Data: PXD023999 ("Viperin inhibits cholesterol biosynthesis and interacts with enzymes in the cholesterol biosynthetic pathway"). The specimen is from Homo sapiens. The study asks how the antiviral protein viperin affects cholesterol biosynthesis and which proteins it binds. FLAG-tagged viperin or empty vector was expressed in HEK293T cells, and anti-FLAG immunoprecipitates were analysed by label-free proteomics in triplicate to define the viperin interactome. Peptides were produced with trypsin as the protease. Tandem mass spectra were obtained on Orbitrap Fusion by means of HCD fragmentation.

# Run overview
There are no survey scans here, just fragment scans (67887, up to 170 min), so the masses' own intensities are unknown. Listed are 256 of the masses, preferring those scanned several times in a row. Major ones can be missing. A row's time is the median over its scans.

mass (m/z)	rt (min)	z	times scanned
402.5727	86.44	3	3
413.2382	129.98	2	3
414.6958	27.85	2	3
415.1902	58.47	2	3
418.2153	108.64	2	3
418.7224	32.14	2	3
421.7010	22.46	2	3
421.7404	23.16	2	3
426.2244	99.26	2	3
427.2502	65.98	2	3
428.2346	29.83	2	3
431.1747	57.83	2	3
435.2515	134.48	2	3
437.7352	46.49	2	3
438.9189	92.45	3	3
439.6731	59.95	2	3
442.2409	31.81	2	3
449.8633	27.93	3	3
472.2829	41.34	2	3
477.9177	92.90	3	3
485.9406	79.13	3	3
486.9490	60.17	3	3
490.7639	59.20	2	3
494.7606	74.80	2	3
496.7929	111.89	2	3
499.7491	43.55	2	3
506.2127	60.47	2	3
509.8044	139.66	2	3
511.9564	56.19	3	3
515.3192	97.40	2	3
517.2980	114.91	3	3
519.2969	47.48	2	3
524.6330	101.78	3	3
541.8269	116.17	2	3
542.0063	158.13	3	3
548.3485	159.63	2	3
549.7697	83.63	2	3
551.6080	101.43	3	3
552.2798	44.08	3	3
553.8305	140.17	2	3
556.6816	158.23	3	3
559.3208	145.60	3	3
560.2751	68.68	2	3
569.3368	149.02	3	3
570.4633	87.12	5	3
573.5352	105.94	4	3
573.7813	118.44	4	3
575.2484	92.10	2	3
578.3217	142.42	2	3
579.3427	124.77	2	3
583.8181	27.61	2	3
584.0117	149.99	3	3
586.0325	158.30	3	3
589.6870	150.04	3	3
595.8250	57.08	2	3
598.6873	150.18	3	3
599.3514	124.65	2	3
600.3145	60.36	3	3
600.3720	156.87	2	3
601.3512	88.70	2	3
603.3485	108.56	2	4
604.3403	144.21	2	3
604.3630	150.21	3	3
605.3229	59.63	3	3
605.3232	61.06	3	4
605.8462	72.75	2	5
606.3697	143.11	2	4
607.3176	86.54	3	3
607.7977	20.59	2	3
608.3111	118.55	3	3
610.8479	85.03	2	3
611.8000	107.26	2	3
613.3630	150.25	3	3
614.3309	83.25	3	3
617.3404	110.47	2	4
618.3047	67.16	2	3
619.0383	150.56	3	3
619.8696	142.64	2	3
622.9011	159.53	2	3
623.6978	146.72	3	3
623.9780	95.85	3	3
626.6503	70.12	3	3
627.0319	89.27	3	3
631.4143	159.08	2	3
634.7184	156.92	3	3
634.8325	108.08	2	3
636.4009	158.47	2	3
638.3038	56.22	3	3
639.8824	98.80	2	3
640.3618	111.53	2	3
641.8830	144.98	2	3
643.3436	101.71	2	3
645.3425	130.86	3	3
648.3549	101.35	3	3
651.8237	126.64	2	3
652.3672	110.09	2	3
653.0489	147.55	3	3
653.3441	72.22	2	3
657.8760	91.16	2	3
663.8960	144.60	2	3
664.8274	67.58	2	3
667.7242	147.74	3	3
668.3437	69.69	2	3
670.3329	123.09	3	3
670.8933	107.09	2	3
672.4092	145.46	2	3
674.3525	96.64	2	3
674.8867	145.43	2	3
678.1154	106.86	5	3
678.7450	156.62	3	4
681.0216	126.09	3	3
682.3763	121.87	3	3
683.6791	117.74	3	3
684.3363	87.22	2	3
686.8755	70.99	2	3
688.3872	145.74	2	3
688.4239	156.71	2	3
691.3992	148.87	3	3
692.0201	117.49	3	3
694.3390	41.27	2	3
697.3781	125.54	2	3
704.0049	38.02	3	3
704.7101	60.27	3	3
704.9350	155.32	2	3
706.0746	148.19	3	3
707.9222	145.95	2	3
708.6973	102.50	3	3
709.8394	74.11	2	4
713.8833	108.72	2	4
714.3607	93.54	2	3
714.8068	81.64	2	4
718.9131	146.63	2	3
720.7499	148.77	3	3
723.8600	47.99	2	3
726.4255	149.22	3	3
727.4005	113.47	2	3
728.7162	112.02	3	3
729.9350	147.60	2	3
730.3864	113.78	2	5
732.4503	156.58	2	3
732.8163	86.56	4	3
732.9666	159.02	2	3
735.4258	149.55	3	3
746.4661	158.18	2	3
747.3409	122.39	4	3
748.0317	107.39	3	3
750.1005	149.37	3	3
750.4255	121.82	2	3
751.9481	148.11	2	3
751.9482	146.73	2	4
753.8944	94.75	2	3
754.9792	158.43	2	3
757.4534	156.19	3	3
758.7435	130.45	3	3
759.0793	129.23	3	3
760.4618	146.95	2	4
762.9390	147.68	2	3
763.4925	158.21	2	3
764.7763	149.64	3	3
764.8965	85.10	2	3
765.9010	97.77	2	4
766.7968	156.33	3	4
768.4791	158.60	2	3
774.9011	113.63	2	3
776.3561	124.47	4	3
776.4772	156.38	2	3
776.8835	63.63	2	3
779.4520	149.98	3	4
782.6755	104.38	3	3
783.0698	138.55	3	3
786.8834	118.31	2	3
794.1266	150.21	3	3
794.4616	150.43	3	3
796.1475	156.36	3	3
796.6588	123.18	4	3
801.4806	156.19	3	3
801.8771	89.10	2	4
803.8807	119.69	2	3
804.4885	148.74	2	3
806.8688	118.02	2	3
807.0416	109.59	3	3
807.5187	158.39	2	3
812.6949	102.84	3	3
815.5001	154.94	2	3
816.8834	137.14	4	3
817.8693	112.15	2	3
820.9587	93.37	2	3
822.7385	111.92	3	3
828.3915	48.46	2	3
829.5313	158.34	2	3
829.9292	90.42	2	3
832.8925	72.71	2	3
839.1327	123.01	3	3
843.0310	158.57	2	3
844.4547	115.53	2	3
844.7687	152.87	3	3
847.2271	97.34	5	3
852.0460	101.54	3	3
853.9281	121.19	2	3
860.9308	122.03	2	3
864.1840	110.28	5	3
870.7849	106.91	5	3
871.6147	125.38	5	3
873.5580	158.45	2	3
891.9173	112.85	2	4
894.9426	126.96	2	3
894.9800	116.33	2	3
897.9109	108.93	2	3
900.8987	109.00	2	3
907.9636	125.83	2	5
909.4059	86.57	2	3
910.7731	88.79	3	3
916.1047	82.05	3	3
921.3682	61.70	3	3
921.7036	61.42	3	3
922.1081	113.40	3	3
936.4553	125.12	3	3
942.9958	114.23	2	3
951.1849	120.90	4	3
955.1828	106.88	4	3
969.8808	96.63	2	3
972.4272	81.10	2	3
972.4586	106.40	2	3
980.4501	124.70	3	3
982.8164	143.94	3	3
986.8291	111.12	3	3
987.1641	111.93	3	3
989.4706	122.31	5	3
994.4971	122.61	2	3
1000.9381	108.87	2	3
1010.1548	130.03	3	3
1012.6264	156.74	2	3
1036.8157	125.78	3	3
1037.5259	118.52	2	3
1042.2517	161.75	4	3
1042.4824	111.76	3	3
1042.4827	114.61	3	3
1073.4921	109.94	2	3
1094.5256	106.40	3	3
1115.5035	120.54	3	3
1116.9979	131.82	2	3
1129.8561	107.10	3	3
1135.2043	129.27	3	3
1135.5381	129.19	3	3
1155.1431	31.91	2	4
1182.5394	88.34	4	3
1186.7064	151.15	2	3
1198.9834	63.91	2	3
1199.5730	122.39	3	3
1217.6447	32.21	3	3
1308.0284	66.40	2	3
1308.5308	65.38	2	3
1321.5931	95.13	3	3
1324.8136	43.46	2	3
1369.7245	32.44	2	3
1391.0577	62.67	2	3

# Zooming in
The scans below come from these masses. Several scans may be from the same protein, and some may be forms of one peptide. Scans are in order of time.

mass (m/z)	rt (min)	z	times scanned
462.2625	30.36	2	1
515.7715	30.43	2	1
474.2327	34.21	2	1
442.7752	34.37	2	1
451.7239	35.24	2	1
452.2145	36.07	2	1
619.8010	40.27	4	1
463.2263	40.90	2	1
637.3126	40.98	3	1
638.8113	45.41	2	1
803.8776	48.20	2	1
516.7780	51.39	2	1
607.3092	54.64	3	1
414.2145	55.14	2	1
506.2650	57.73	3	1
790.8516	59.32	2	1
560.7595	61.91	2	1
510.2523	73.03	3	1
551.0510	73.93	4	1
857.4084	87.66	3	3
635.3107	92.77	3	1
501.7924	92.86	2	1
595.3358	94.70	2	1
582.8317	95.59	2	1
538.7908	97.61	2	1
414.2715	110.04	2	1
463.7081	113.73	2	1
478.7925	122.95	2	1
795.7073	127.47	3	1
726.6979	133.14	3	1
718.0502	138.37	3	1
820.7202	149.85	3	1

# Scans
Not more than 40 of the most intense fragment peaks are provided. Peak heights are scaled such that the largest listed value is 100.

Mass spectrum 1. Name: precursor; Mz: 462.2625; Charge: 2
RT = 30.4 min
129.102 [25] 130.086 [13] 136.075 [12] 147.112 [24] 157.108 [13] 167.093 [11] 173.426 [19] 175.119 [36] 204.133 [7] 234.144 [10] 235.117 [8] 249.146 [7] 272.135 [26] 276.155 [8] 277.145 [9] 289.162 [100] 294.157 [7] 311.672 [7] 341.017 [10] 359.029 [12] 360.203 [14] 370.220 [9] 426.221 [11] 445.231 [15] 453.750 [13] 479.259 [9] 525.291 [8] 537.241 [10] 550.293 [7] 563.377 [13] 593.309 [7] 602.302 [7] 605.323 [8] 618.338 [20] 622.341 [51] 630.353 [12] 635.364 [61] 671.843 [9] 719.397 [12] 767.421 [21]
Sequences that fit:
- RHIIDNR (98%)
Explained peaks: y2 (289.162), b5 (635.364), y1 (175.119), y2-17 (272.135), y6 (767.421), b5-17 (618.338), y1-18 (157.108), precursor-17^2+ (453.750), y5 (630.353), b2-17 (277.145), int HIID (479.259), b2-18 (276.155)

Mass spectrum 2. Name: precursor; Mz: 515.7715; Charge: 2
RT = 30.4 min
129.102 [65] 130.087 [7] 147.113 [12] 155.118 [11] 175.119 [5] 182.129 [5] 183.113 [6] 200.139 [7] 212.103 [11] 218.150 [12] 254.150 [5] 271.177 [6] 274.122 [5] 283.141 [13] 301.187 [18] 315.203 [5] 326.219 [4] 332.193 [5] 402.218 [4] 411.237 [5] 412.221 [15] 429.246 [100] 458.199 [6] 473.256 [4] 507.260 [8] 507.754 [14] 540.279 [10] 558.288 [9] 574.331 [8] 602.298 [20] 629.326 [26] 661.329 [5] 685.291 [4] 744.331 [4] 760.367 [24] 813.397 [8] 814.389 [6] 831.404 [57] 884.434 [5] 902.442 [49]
Sequences that fit:
- KAAMAEPNAK (99%)
Explained peaks: y4 (429.246), y1-18 (129.102), y8 (831.404), y9 (902.442), y6 (629.326), y7 (760.367), b6 (602.298), y4-17 (412.221), int PNA (283.141), y2 (218.150), y1 (147.113), int PN (212.103), y5-18 (540.279), y5 (558.288), b8 (813.397), precursor-17^2+ (507.260), b2 (200.139), y1-17 (130.087), b2-17 (183.113), b3 (271.177), b9 (884.434), y4-18 (411.237), b3-17 (254.150), b2-18 (182.129), int AAM (274.122), y3 (332.193), b5 (473.256), b4 (402.218)

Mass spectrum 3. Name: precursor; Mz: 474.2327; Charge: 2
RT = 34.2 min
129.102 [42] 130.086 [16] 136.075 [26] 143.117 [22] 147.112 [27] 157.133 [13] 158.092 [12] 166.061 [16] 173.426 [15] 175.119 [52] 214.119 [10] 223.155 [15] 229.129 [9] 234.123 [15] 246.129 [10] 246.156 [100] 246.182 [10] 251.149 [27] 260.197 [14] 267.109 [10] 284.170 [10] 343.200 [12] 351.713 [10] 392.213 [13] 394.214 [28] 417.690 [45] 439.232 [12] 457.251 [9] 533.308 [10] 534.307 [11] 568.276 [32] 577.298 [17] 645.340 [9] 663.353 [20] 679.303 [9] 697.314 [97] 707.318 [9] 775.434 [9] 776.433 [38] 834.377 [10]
Sequences that fit:
- LHEEYTR (99%)
Explained peaks: y5 (697.314), y1 (175.119), y6^2+ (417.690), y4 (568.276), b2 (251.149), imm(Y) (136.075), a2 (223.155), y1-17 (158.092), y3 (439.232), y6 (834.377), y5-18 (679.303)

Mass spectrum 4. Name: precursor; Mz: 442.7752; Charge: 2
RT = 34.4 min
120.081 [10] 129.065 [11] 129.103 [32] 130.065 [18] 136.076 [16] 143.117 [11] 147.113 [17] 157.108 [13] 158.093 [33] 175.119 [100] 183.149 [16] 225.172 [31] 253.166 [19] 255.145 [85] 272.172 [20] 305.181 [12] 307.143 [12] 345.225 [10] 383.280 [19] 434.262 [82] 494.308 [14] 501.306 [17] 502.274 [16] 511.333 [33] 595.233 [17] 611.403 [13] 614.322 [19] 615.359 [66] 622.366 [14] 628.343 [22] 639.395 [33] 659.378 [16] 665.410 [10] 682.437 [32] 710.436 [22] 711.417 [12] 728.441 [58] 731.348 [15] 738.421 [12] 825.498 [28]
Sequences that fit:
- RILQQAR (99%)
Explained peaks: y1 (175.119), precursor-17^2+ (434.262), y5 (615.359), y6 (728.441), b4 (511.333), y1-17 (158.093), b5 (639.395), a6 (682.437), b6 (710.436), b3 (383.280), b2-17 (253.166), y4 (502.274), b5-17 (622.366), b4-17 (494.308), y1-18 (157.108), a5 (611.403), y6-17 (711.417)

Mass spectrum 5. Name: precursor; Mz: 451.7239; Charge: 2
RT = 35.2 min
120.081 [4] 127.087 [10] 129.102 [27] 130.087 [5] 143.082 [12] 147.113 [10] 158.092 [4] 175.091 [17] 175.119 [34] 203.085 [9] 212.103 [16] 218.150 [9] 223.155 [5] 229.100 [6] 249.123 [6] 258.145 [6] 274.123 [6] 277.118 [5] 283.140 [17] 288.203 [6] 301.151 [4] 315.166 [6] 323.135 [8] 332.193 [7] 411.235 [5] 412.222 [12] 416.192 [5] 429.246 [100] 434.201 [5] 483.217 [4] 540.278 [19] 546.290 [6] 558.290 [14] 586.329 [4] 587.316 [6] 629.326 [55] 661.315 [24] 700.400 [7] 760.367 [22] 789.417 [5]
Against scan 2, this peptide measures about 128.10 Da lighter. The peaks in common include that scan's y1, y2, y3, y4, y5, y6 and y7. Moved by the same mass: that scan's b3 to 143.082 (b2 here), b4 to 274.123 (b3 here).
Sequences that fit:
- AAMAEPNAK (99%)
Explained peaks: y4 (429.246), y6 (629.326), y1-18 (129.102), y7 (760.367), y5-18 (540.278), int PNA (283.140), int AM-28 (175.091), int PN (212.103), y5 (558.290), b2 (143.082), y4-17 (412.222), y1 (147.113), int AM (203.085), y2 (218.150), y3 (332.193), b3 (274.123), y6^2+ (315.166), y4-18 (411.235), y1-17 (130.087)

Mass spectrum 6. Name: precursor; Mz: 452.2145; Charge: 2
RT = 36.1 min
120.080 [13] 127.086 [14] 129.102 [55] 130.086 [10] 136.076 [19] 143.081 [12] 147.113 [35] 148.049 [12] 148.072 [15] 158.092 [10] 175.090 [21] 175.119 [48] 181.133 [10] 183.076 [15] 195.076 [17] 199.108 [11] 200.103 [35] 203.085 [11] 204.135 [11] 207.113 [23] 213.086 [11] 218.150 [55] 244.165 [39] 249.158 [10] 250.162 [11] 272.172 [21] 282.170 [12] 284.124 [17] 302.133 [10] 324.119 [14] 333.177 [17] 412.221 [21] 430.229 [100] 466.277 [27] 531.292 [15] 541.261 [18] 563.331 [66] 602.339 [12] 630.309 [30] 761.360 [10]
Compared with scan 5, this peptide measures about 0.98 Da heavier. Shared peaks include that scan's b2, y1 and y2. Moved by the same mass: that scan's y3 to 333.177, y4 to 430.229, y6 to 630.309.
Sequences that fit:
- AAMAEPN[+0.9840]AK (99%)
Explained peaks: y4 (430.229), y1-18 (129.102), y2 (218.150), y1 (147.113), y6 (630.309), y4-18 (412.221), y5-18 (541.261), int PN[+0.9840]A (284.124), y3 (333.177), b2 (143.081), y1-17 (130.086)

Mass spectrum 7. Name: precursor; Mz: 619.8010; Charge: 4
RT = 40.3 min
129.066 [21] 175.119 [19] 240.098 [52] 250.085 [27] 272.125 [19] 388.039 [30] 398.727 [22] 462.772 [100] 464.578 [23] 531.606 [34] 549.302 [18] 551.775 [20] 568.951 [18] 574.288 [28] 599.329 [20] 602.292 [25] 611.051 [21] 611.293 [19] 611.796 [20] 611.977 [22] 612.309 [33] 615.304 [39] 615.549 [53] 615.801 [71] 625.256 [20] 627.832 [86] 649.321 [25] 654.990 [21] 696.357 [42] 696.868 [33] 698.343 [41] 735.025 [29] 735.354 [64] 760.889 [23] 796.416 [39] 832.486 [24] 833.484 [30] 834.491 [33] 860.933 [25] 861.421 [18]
Sequences that fit:
- QQQEELEAEHGTGDKPAAPRER (99%)
Explained peaks: y8^2+ (462.772), y12^2+ (627.832), precursor-17^4+ isotope (615.801), precursor-17^4+ (615.549), b2-17 (240.098), y13^2+ (696.357), y15^2+ (796.416), precursor-18^4+ (615.304), y17^3+ isotope (612.309), y16^3+ (574.288), y16^2+ (860.933), y14^2+ (760.889), y13^3+ (464.578), y17^3+ (611.977), y7^2+ (398.727), y18^3+ (654.990), b5-18 (625.256), y11^2+ (599.329), y1 (175.119)

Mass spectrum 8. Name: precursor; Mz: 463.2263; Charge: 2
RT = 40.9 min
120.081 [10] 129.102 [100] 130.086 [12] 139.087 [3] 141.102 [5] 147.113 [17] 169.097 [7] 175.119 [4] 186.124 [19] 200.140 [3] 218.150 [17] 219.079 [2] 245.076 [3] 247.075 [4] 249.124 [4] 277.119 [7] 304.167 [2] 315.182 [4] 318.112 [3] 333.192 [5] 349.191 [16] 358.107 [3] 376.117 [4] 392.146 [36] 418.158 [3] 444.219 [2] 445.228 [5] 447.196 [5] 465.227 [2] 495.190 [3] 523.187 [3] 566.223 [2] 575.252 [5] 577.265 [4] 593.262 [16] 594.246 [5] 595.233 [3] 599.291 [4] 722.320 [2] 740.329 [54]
Sequences that fit:
- GKFEDMAK (99%)
Explained peaks: y1-18 (129.102), y6 (740.329), int FED (392.146), b2 (186.124), y2 (218.150), y1 (147.113), y3 (349.191), y5 (593.262), y1-17 (130.086), imm(F) (120.081), b2-17 (169.097), int FE (277.119), y5-18 (575.252), b3 (333.192), b3-18 (315.182), int EDM (376.117), b5 (577.265), int DM (247.075), int FE-28 (249.124), int EDM-18 (358.107), y2-18 (200.140), int ED (245.076), int DMA (318.112), int FEDM (523.187), int DM-28 (219.079), y6-18 (722.320)

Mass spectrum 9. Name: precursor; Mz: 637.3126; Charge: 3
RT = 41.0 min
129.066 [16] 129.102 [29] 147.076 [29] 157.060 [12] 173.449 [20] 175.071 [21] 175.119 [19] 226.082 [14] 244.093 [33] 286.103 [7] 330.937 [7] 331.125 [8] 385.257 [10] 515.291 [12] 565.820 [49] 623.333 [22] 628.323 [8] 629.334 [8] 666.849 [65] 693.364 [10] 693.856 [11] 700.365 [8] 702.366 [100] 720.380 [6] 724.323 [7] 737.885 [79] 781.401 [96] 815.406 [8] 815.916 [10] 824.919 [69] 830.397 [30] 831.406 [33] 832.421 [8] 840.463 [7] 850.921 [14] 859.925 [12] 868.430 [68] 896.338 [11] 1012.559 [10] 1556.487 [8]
Sequences that fit:
- SSSSSAASDTATSTQRPLR (99%)
Explained peaks: y13^2+ (702.366), y15^2+ (781.401), y14^2+ (737.885), y16^2+ (824.919), y17^2+ (868.430), y12^2+ (666.849), y10^2+ (565.820), b3-18 (244.093), a2 (147.076), y11^2+ (623.333), b2 (175.071), y1 (175.119), b2-18 (157.060), y17-17^2+ (859.925), y9^2+ (515.291), y13-17^2+ (693.856), y9-17 (1012.559), y16-18^2+ (815.916), y3 (385.257), y13-18^2+ (693.364), b4-18 (331.125), y7-17 (840.463)

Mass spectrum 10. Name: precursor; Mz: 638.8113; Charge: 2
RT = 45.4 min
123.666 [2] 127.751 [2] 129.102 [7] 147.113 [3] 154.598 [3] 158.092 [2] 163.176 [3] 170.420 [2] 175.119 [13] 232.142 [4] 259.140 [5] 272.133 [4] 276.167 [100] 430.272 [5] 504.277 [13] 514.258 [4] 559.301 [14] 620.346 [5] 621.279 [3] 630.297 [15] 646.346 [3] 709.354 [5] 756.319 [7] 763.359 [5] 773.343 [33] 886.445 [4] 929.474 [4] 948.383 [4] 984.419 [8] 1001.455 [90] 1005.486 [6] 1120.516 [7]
Sequences that fit:
- RDLEGSDIDTR (99%)
Explained peaks: y2 (276.167), b9 (1001.455), b7 (773.343), precursor-17^2+ (630.297), y4 (504.277), y1 (175.119), b9-17 (984.419), b7-17 (756.319), y10 (1120.516), y9 (1005.486), y7 (763.359), y2-17 (259.140), b2 (272.133), b4 (514.258), y1-17 (158.092)

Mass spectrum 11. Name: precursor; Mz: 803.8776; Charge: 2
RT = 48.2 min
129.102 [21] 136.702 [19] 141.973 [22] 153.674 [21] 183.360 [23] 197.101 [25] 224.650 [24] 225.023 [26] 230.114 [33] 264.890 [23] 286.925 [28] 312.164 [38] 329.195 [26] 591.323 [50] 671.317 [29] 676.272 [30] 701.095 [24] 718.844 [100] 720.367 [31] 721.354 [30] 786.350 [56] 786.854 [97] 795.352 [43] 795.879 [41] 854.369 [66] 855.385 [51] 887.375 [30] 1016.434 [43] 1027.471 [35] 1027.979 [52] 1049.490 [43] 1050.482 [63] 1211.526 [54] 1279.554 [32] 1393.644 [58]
Sequences that fit:
- GRGTGEAEEEYVGPR (90%)
Explained peaks: y13 (1393.644), y5 (591.323), b10 (1016.434), y9 (1049.490), precursor-17^2+ (795.352), y3-17 (312.164), y6 (720.367), b9 (887.375), y3 (329.195), b2-17 (197.101)

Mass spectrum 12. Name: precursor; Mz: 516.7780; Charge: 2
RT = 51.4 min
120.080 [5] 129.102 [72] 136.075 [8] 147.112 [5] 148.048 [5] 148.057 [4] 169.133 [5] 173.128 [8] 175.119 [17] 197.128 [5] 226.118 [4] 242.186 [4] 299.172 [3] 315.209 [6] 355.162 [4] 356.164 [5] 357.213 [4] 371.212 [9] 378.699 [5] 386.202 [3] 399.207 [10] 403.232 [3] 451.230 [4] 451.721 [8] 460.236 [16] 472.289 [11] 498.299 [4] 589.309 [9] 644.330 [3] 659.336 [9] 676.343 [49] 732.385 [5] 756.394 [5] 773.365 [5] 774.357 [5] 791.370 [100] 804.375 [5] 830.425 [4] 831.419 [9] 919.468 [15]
Sequences that fit:
- LKDSWVER (99%)
Explained peaks: y6 (791.370), y5 (676.343), y1 (175.119), y7^2+ (460.236), y7 (919.468), y4 (589.309), y7-17^2+ (451.721), y6-18 (773.365), b3 (357.213), b2 (242.186), y7-18^2+ (451.230), y3-17 (386.202), y3 (403.232)

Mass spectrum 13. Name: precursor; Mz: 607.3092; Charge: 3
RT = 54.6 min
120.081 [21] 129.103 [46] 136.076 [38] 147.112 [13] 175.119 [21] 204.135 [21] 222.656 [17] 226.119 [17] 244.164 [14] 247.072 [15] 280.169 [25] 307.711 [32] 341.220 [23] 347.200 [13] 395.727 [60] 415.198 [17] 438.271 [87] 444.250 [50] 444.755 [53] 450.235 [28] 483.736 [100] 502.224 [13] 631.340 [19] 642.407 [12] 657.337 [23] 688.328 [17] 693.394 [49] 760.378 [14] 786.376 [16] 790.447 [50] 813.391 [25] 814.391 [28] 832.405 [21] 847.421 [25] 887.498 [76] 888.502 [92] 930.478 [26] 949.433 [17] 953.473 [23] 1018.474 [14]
Sequences that fit:
- RKPLFC[+57.0215]GNSEADQLGK (99%)
Explained peaks: y1-18 (129.103), y8 (847.421), y15^2+ (832.405), imm(F) (120.081), y2 (204.135), y6 (631.340), y8-18^2+ (415.198), b12^2+ (688.328), y7 (760.378), y10 (1018.474), y1 (147.112), b5 (642.407)

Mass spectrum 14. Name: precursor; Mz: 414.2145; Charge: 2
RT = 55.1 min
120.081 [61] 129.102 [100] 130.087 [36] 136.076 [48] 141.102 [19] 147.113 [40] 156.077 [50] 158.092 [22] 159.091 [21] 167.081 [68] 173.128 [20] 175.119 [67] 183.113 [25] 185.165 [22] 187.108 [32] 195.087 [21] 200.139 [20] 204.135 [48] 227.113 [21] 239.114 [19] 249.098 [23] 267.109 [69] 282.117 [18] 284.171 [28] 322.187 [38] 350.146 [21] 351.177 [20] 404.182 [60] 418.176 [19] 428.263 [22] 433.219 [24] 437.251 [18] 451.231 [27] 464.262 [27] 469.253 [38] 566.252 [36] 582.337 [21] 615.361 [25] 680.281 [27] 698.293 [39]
Sequences that fit: unidentified

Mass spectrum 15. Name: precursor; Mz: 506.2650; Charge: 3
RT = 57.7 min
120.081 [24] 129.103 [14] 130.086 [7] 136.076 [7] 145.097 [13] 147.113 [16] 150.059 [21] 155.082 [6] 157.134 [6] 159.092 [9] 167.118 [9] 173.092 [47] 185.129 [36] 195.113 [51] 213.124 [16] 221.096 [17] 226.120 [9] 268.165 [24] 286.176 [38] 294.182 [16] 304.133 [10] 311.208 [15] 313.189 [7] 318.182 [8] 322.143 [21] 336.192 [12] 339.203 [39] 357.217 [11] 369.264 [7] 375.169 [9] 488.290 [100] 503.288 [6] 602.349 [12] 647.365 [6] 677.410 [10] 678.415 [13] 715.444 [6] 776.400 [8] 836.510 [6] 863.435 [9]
Sequences that fit:
- KEEDQATLVEQVK (90%)
Explained peaks: y1 (147.113), y1-18 (129.103), y5 (602.349), y3-17 (357.217), y1-17 (130.086), y4 (503.288), y6 (715.444)

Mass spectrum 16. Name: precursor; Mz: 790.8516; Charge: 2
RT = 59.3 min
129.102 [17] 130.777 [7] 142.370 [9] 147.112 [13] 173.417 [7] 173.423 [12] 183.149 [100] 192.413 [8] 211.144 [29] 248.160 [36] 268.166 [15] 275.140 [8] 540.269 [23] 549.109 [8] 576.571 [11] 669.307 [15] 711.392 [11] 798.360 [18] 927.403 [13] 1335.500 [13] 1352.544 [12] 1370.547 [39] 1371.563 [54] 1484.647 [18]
Sequences that fit:
- PIGEQEEEEYETK (99%)
Explained peaks: a2 (183.149), y11 (1370.547), y2 (248.160), b2 (211.144), y4 (540.269), y6 (798.360), y1-18 (129.102), b3 (268.166), y5 (669.307), y7 (927.403), y1 (147.112), y11-18 (1352.544)

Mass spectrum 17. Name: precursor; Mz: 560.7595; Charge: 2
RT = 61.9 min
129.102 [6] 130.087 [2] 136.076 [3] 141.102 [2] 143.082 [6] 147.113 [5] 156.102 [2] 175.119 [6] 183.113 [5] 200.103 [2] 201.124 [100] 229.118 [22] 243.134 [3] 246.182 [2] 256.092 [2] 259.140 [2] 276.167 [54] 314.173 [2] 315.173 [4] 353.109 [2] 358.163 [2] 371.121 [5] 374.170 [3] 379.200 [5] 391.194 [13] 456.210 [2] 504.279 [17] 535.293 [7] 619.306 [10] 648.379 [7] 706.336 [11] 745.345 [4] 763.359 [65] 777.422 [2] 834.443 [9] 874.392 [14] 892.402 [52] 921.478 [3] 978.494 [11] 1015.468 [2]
Against scan 10, this peptide measures about 156.10 Da lighter. Recurring here: that scan's y1, y2, y4 and y7. Moved by the same mass: that scan's b4 to 358.163 (b3 here).
Sequences that fit:
- DLEGSDIDTR (99%)
Explained peaks: a2 (201.124), y7 (763.359), y2 (276.167), y8 (892.402), b2 (229.118), y4 (504.279), y8-18 (874.392), y3 (391.194), y6 (706.336), y5 (619.306), y1 (175.119), y7-18 (745.345), int LE (243.134), y3-17 (374.170), y2-17 (259.140), b3 (358.163)

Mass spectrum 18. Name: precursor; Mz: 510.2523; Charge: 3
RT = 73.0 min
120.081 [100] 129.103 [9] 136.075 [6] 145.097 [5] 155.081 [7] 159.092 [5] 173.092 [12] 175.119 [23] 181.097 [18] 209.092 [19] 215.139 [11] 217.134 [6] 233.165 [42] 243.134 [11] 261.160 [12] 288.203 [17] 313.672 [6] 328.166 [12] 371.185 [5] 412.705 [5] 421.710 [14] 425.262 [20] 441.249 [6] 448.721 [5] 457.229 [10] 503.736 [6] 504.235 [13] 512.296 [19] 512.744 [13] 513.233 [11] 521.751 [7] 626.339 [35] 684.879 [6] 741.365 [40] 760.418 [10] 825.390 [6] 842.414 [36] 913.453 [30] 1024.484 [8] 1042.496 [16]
Sequences that fit:
- EPFLEATDNSHLR (99%)
Explained peaks: imm(F) (120.081), int FL-28 (233.165), y6 (741.365), y7 (842.414), y5 (626.339), y8 (913.453), y1 (175.119), y3 (425.262), y4 (512.296), b2-18 (209.092), y2 (288.203), y9 (1042.496), y7^2+ (421.710), y9-18^2+ (512.744), int AT (173.092), int FL (261.160), int LE (243.134), y9-17^2+ (513.233), int LE-28 (215.139), y8^2+ (457.229), y9-18 (1024.484), int AT-18 (155.081), y9^2+ (521.751), y5^2+ (313.672), y7-17 (825.390), int AT-28 (145.097), y8-17^2+ (448.721), y6^2+ (371.185), y7-18^2+ (412.705)

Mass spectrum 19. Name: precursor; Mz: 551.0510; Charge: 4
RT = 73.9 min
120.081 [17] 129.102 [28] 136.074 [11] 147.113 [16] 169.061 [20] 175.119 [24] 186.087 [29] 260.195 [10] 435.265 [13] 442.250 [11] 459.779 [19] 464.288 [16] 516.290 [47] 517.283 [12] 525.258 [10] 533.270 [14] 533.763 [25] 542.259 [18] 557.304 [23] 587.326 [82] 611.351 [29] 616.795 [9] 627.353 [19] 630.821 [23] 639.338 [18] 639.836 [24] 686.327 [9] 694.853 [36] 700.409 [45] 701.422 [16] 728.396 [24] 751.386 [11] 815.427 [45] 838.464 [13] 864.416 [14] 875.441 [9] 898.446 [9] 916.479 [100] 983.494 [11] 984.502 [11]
Sequences that fit:
- GVGGQEKHAPLADQILAGNAVR (90%)
Explained peaks: y6 (587.326), y5 (516.290), y7 (700.409), b14^2+ (694.853), a2 (129.102), y1 (175.119), b13^2+ (630.821), b15^2+ (751.386)

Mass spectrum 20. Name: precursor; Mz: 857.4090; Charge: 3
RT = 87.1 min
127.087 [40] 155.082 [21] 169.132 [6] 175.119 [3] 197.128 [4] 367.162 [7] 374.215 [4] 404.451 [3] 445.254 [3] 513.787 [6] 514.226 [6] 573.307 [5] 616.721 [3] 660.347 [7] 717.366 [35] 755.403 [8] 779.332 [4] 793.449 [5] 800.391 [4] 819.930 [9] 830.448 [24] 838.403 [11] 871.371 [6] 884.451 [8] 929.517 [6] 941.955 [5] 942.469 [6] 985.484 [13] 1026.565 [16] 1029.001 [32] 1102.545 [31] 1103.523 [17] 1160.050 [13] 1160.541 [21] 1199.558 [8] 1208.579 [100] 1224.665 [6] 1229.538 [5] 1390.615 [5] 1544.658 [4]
Sequences that fit:
- GPPDFSSDEEREPTPVLGSGAAAAGR (99%)
Explained peaks: y24^2+ (1208.579), a2 (127.087), y9 (717.366), y21^2+ (1029.001), y22^2+ (1102.545), y10 (830.448), b2 (155.082), y12 (1026.565), y23^2+ (1160.050), y20^2+ (985.484), y25^3+ (838.403), y17^2+ (819.930), y24-18^2+ (1199.558), y16^2+ (755.403), y18^2+ (884.451), y8 (660.347), b4 (367.162), y11 (929.517), y14 (1224.665), int PV-28 (169.132), b5 (514.226), y12^2+ (513.787), y7 (573.307), y19^2+ (941.955), b14 (1544.658), y4 (374.215), int PV (197.128), y5 (445.254), y1 (175.119)

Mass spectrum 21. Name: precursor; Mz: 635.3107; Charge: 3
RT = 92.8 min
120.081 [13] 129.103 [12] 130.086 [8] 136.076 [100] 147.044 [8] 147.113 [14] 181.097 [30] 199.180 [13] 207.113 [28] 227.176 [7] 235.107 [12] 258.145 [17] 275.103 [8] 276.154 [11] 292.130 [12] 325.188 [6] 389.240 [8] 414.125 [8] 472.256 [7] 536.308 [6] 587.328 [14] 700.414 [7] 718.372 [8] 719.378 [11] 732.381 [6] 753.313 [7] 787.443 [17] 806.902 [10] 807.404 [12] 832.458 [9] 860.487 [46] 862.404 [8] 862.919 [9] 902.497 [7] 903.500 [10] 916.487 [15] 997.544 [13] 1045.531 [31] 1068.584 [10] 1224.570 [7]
Sequences that fit:
- YQDDNSLAHPNLFIEK (99%)
Explained peaks: imm(Y) (136.076), y7 (860.487), y2-18 (258.145), y1 (147.113), y8 (997.544), imm(F) (120.081), y14^2+ isotope (807.404), y1-18 (129.103), b2 (292.130), y2 (276.154), y14^2+ (806.902), y9 (1068.584), y1-17 (130.086), b2-17 (275.103), y3 (389.240), int PNLF (472.256), int PNL (325.188), y4 (536.308)

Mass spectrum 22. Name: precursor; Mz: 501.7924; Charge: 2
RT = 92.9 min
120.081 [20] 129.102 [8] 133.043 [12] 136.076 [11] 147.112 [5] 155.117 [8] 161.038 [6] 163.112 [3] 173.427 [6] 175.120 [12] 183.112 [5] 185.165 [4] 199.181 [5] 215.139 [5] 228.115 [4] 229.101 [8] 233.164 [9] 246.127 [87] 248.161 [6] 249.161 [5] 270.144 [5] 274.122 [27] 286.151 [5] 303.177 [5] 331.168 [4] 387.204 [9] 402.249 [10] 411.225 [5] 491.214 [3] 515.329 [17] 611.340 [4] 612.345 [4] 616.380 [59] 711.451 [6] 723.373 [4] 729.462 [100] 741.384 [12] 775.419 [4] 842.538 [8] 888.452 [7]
Sequences that fit:
- C[+57.0215]LLTLVQR (99%)
Explained peaks: y6 (729.462), a2 (246.127), y5 (616.380), b2 (274.122), y4 (515.329), a1 (133.043), y1 (175.120), y3 (402.249), b3 (387.204), y7 (842.538), y6-18 (711.451), y2 (303.177), y2-17 (286.151), int LT (215.139)

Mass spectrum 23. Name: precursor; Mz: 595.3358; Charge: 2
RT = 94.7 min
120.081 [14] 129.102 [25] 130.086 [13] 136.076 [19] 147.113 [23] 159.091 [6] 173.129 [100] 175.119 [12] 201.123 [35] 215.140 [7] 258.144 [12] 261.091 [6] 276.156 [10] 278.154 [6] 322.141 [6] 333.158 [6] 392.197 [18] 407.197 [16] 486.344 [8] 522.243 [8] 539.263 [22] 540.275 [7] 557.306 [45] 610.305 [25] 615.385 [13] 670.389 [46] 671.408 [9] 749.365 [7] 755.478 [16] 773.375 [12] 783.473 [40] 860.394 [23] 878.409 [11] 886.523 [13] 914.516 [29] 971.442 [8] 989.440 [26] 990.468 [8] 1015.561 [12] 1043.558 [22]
Sequences that fit:
- RTLADIIMEK (99%)
Explained peaks: b6 (670.389), b5 (557.306), b7 (783.473), b8 (914.516), y1-18 (129.102), y1 (147.113), b9 (1043.558), a7 (755.478), y3 (407.197), a8 (886.523), y1-17 (130.086), y2-18 (258.144), y9-18 (1015.561), y2 (276.156), b5-17 (540.275)

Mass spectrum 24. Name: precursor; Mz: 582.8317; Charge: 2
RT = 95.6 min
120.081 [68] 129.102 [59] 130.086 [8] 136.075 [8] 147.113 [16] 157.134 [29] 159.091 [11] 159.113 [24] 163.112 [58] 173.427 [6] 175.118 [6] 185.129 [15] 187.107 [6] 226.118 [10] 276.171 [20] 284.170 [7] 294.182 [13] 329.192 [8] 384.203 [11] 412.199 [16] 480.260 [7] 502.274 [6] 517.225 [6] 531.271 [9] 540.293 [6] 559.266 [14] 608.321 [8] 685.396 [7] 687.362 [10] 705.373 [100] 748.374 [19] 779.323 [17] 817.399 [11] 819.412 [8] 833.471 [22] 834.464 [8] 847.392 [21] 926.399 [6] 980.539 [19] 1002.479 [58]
Sequences that fit:
- ALFKPGAWFK (99%)
Explained peaks: y6 (705.373), imm(F) (120.081), y1-18 (129.102), a2 (157.134), y7 (833.471), y2-18 (276.171), y8 (980.539), y1 (147.113), int PGAW (412.199), b2 (185.129), int PGAWF (559.266), y2 (294.182), imm(W) (159.091), int PGA (226.118), y5 (608.321), y1-17 (130.086), b7 (685.396), y3 (480.260)

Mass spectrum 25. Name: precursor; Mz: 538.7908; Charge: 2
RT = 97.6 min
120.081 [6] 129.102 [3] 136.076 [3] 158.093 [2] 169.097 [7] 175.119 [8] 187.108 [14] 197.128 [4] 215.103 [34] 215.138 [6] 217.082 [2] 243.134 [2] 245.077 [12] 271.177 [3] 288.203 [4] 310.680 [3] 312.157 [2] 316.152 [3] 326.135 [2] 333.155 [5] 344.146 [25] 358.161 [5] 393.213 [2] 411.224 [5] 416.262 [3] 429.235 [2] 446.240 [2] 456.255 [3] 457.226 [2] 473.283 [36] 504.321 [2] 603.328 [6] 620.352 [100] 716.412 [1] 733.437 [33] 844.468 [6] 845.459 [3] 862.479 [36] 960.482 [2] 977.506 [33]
Sequences that fit:
- VDEIFGQLR (99%)
Explained peaks: y5 (620.352), y7 (862.479), y4 (473.283), b2 (215.103), y6 (733.437), y8 (977.506), b3 (344.146), a2 (187.108), int DE (245.077), y1 (175.119), imm(F) (120.081), y5-17 (603.328), y7-18 (844.468), int EI-28 (215.138), int DEI (358.161), int FGQ (333.155), y2 (288.203), y2-17 (271.177), a3 (316.152), y5^2+ (310.680), y4-17 (456.255), y3 (416.262), y7-17 (845.459), a4 (429.235), b4 (457.226), int DE-28 (217.082), int EI (243.134), int IFGQ (446.240), b3-18 (326.135), y1-17 (158.093), y8-17 (960.482), y6-17 (716.412)

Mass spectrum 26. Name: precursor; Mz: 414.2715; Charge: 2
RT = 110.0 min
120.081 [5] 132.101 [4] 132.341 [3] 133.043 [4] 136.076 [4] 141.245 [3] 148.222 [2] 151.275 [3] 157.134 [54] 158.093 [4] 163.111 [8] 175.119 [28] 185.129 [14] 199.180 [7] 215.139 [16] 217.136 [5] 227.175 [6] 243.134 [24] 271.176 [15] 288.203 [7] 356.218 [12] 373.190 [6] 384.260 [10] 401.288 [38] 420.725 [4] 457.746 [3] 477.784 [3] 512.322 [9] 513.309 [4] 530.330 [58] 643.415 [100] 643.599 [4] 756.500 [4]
Sequences that fit:
- ALLELLR (99%)
Explained peaks: y5 (643.415), y4 (530.330), a2 (157.134), y3 (401.288), y1 (175.119), int LE (243.134), int LE-28 (215.139), y2-17 (271.176), b2 (185.129), int LLE (356.218), y3-17 (384.260), y4-18 (512.322), int LL-28 (199.180), y2 (288.203), int LL (227.175), y1-17 (158.093), y6 (756.500), y4-17 (513.309)

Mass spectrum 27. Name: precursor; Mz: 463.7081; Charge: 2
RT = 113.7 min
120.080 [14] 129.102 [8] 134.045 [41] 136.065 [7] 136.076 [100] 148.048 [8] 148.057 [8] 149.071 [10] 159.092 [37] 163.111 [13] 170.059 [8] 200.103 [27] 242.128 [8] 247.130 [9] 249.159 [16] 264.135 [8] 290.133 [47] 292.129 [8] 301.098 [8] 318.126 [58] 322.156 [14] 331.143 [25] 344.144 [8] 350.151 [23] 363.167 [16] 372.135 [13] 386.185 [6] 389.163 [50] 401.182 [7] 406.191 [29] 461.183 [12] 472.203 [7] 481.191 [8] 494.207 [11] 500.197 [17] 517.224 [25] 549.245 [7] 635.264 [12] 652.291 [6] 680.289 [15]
Sequences that fit:
- WMAQYID (99%)
Explained peaks: imm(Y) (136.076), b2 (318.126), b3 (389.163), a2 (290.133), y1 (134.045), imm(W) (159.092), int AQ (200.103), int MAQ (331.143), b4 (517.224), b4-17 (500.197), int AQY (363.167), b5 (680.289), int MAQY (494.207), y2 (247.130), int QY (292.129), int QY-28 (264.135), a5 (652.291)

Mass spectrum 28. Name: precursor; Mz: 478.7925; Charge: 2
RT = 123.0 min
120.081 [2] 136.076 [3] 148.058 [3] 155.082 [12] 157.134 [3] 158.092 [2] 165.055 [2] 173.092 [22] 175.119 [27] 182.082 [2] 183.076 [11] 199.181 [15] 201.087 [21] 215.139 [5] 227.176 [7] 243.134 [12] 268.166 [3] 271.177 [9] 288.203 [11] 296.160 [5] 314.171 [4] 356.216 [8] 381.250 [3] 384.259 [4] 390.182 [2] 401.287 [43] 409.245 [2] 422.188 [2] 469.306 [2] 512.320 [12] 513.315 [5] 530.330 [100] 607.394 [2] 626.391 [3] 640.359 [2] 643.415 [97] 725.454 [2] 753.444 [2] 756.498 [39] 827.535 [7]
Relative to scan 26, this peptide measures about 129.04 Da heavier. Recurring here: that scan's y1, y2, y3, y4, y5 and y6. Moved by the same mass: that scan's b2 to 314.171 (b3 here).
Sequences that fit:
- EALLELLR (99%)
Explained peaks: y4 (530.330), y5 (643.415), y3 (401.287), y6 (756.498), y1 (175.119), a2 (173.092), b2 (201.087), int LL-28 (199.181), y4-18 (512.320), int LE (243.134), b2-18 (183.076), y2 (288.203), y2-17 (271.177), int LLE (356.216), y7 (827.535), int LL (227.176), b3-18 (296.160), int LE-28 (215.139), y3-17 (384.259), b3 (314.171), y5-17 (626.391), y1-17 (158.092), b4-18 (409.245), int LLEL (469.306)

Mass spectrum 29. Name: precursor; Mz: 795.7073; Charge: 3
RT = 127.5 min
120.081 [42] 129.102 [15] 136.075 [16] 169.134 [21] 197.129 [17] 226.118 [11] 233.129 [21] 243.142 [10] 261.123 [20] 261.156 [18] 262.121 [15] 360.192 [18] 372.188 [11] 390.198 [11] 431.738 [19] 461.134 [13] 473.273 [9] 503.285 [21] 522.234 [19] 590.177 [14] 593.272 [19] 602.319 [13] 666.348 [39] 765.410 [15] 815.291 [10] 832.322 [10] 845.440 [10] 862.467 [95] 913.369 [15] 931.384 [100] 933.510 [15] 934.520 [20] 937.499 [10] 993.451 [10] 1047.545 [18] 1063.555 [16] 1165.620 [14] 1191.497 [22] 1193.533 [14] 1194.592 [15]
Sequences that fit:
- C[+39.9949]TTDENKVPYFNAPVYLENK (70%)
Explained peaks: b8 (931.384), y7 (862.467), imm(F) (120.081), y5 (666.348), b10 (1191.497), int PY-28 (233.129), y4 (503.285), int VP-28 (169.134), int PY (261.123), int PYFNA (593.272), y7^2+ (431.738), int PYFN (522.234), int VPY (360.192), y2 (261.156), y9 (1047.545), int VP (197.129), imm(Y) (136.075), int FN (262.121), b8-18 (913.369), y8 (933.510), y6 (765.410), y1-18 (129.102), b5 (590.177), int PVYLE (602.319), b4 (461.134), y3 (390.198), y3-18 (372.188), b7-17 (815.291), b7 (832.322), y4-18^2+ (243.142), y7-17 (845.440), int PVYL (473.273)

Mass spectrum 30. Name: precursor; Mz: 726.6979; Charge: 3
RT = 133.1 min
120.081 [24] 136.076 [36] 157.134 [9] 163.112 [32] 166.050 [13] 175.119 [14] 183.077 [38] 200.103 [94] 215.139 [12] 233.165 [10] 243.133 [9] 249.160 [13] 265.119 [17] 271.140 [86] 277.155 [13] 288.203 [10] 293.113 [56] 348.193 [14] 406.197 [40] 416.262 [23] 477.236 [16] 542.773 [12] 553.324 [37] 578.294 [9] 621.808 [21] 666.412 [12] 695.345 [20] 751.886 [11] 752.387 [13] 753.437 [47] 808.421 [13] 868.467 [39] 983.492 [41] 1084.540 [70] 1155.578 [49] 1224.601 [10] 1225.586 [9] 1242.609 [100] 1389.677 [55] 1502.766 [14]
Sequences that fit:
- AQALYELFSATDDSLHQLR (99%)
Explained peaks: y11 (1242.609), b2 (200.103), b3 (271.140), y9 (1084.540), int YE (293.113), y12 (1389.677), y10 (1155.578), y6 (753.437), y8 (983.492), int LYE (406.197), y7 (868.467), b2-17 (183.077), y4 (553.324), imm(Y) (136.076), imm(F) (120.081), y3 (416.262), y11^2+ (621.808), y12^2+ (695.345), int YE-28 (265.119), int ALYE (477.236), int ALY (348.193), y13 (1502.766), y1 (175.119), int LY (277.155), int LY-28 (249.160), y13^2+ isotope (752.387), int EL-28 (215.139), y9^2+ (542.773), y5 (666.412), y13^2+ (751.886), y2 (288.203), y11-18 (1224.601), y10^2+ (578.294), y11-17 (1225.586), int EL (243.133)

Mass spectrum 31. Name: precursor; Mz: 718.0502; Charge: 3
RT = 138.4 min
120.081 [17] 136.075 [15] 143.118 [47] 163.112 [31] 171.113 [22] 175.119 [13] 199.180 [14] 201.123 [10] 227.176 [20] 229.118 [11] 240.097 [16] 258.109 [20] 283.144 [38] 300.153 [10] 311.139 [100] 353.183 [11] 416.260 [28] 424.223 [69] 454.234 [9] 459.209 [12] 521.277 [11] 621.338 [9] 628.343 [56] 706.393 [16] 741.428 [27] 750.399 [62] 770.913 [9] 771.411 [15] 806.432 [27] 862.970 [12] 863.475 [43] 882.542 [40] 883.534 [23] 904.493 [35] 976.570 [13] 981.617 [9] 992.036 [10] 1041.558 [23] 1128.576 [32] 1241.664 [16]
Sequences that fit:
- AVEQLAEGLLSHYLPDLQR (99%)
Explained peaks: y5 (628.343), a2 (143.118), y7 (904.493), y9 (1128.576), y3 (416.260), y6 (741.428), y14^2+ (806.432), y8 (1041.558), b2 (171.113), int LL (227.176), int EQ (258.109), y12^2+ (706.393), int EQ-18 (240.097), y10 (1241.664), imm(Y) (136.075), y13^2+ isotope (771.411), int LL-28 (199.180), y1 (175.119), y15^2+ (862.970), y8^2+ (521.277), int VE (229.118), b3 (300.153), int LS (201.123), y10^2+ (621.338), int PDLQ (454.234), y13^2+ (770.913)

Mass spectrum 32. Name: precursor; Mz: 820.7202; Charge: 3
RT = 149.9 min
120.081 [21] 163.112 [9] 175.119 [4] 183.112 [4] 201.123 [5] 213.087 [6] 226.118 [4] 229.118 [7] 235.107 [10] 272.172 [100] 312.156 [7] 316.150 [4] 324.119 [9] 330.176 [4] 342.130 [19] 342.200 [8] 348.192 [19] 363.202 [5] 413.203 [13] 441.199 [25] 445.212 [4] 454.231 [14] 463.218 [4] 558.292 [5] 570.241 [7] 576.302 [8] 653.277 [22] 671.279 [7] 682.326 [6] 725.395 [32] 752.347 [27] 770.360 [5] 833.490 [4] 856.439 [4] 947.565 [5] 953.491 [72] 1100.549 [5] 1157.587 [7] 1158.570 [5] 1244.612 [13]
Sequences that fit:
- [-17.0265]-QTEVETVMSEVSGFPMPQLDPR (99%)
Explained peaks: y2 (272.172), y8 (953.491), y6 (725.395), b7-18 (752.347), b4 (441.199), b6-18 (653.277), imm(F) (120.081), b3 (342.130), int PQLD (454.231), a4 (413.203), y11 (1244.612), b3-18 (324.119), b5 (570.241), int EV (229.118), y10 (1157.587), b2 (213.087), int PMPQLD (682.326), y6^2+ (363.202), b7 (770.360), y9 (1100.549), int TV (201.123), y1 (175.119), int TV-18 (183.112), int PQ (226.118), y7 (856.439), int SEV (316.150)

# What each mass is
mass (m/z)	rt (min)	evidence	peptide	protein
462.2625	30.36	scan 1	RHIIDNR	SEPTIN2
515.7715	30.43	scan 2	KAAMAEPNAK	SQLE
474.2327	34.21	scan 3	LHEEYTR	MED16
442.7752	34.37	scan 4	RILQQAR	BYSL
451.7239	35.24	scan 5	AAMAEPNAK	SQLE
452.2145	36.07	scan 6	AAMAEPN[+0.9840]AK	SQLE
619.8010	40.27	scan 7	QQQEELEAEHGTGDKPAAPRER	BYSL
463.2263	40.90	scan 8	GKFEDMAK	HMGB1 (or a close relative)
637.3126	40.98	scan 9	SSSSSAASDTATSTQRPLR	RBM15
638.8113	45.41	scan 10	RDLEGSDIDTR	CSE1L
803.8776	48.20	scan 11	GRGTGEAEEEYVGPR	BYSL
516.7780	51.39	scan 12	LKDSWVER	CYP51A1
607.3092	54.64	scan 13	RKPLFC[+57.0215]GNSEADQLGK	CDK4
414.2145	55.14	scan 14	no label	-
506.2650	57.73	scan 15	KEEDQATLVEQVK	RSRC1
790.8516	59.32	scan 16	PIGEQEEEEYETK	HECTD1
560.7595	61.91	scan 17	DLEGSDIDTR	CSE1L
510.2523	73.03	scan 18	EPFLEATDNSHLR	SQLE
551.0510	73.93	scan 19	GVGGQEKHAPLADQILAGNAVR	BYSL
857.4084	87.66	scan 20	GPPDFSSDEEREPTPVLGSGAAAAGR	TMPO
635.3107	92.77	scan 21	YQDDNSLAHPNLFIEK	RSRC1
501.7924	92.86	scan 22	C[+57.0215]LLTLVQR	BYSL
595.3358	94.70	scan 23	RTLADIIMEK	BYSL
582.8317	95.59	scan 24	ALFKPGAWFK	BYSL
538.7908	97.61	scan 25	VDEIFGQLR	GAR1
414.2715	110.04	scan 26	ALLELLR	BYSL (or a close relative)
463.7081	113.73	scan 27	WMAQYID	SAR1B
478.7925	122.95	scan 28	EALLELLR	BYSL
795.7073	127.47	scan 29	C[+39.9949]TTDENKVPYFNAPVYLENK (uncertain)	GAR1, if the peptide is right
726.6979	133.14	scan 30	AQALYELFSATDDSLHQLR	SQLE
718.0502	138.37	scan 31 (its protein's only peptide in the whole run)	AVEQLAEGLLSHYLPDLQR	BLOC1S6 (rests on one peptide)
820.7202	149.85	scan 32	[-17.0265]-QTEVETVMSEVSGFPMPQLDPR	BYSL

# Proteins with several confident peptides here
- Scans 2, 5, 6, 18 and 30: 4 peptides of Squalene monooxygenase (SQLE, Q14534). These scans cover residues 235-244, 374-386 and 470-488 of its 574 residues.
- Scans 4, 7, 11, 19, 22, 23, 24, 26, 28 and 32: 10 peptides of Bystin (BYSL, Q13895). These scans cover residues 9-30, 39-53, 57-85, 145-154, 159-180, 279-288, 381-388 and 399-406 of its 437 residues. 1 of the peptides could also come from a close relative.
- Scans 10 and 17: 2 peptides of Exportin-2 (CSE1L, P55060). These scans cover residues 372-382 of its 971 residues.
- Scans 15 and 21: 2 peptides of Serine/Arginine-related protein 53 (RSRC1, Q96IZ7). These scans cover residues 215-227 and 294-309 of its 334 residues.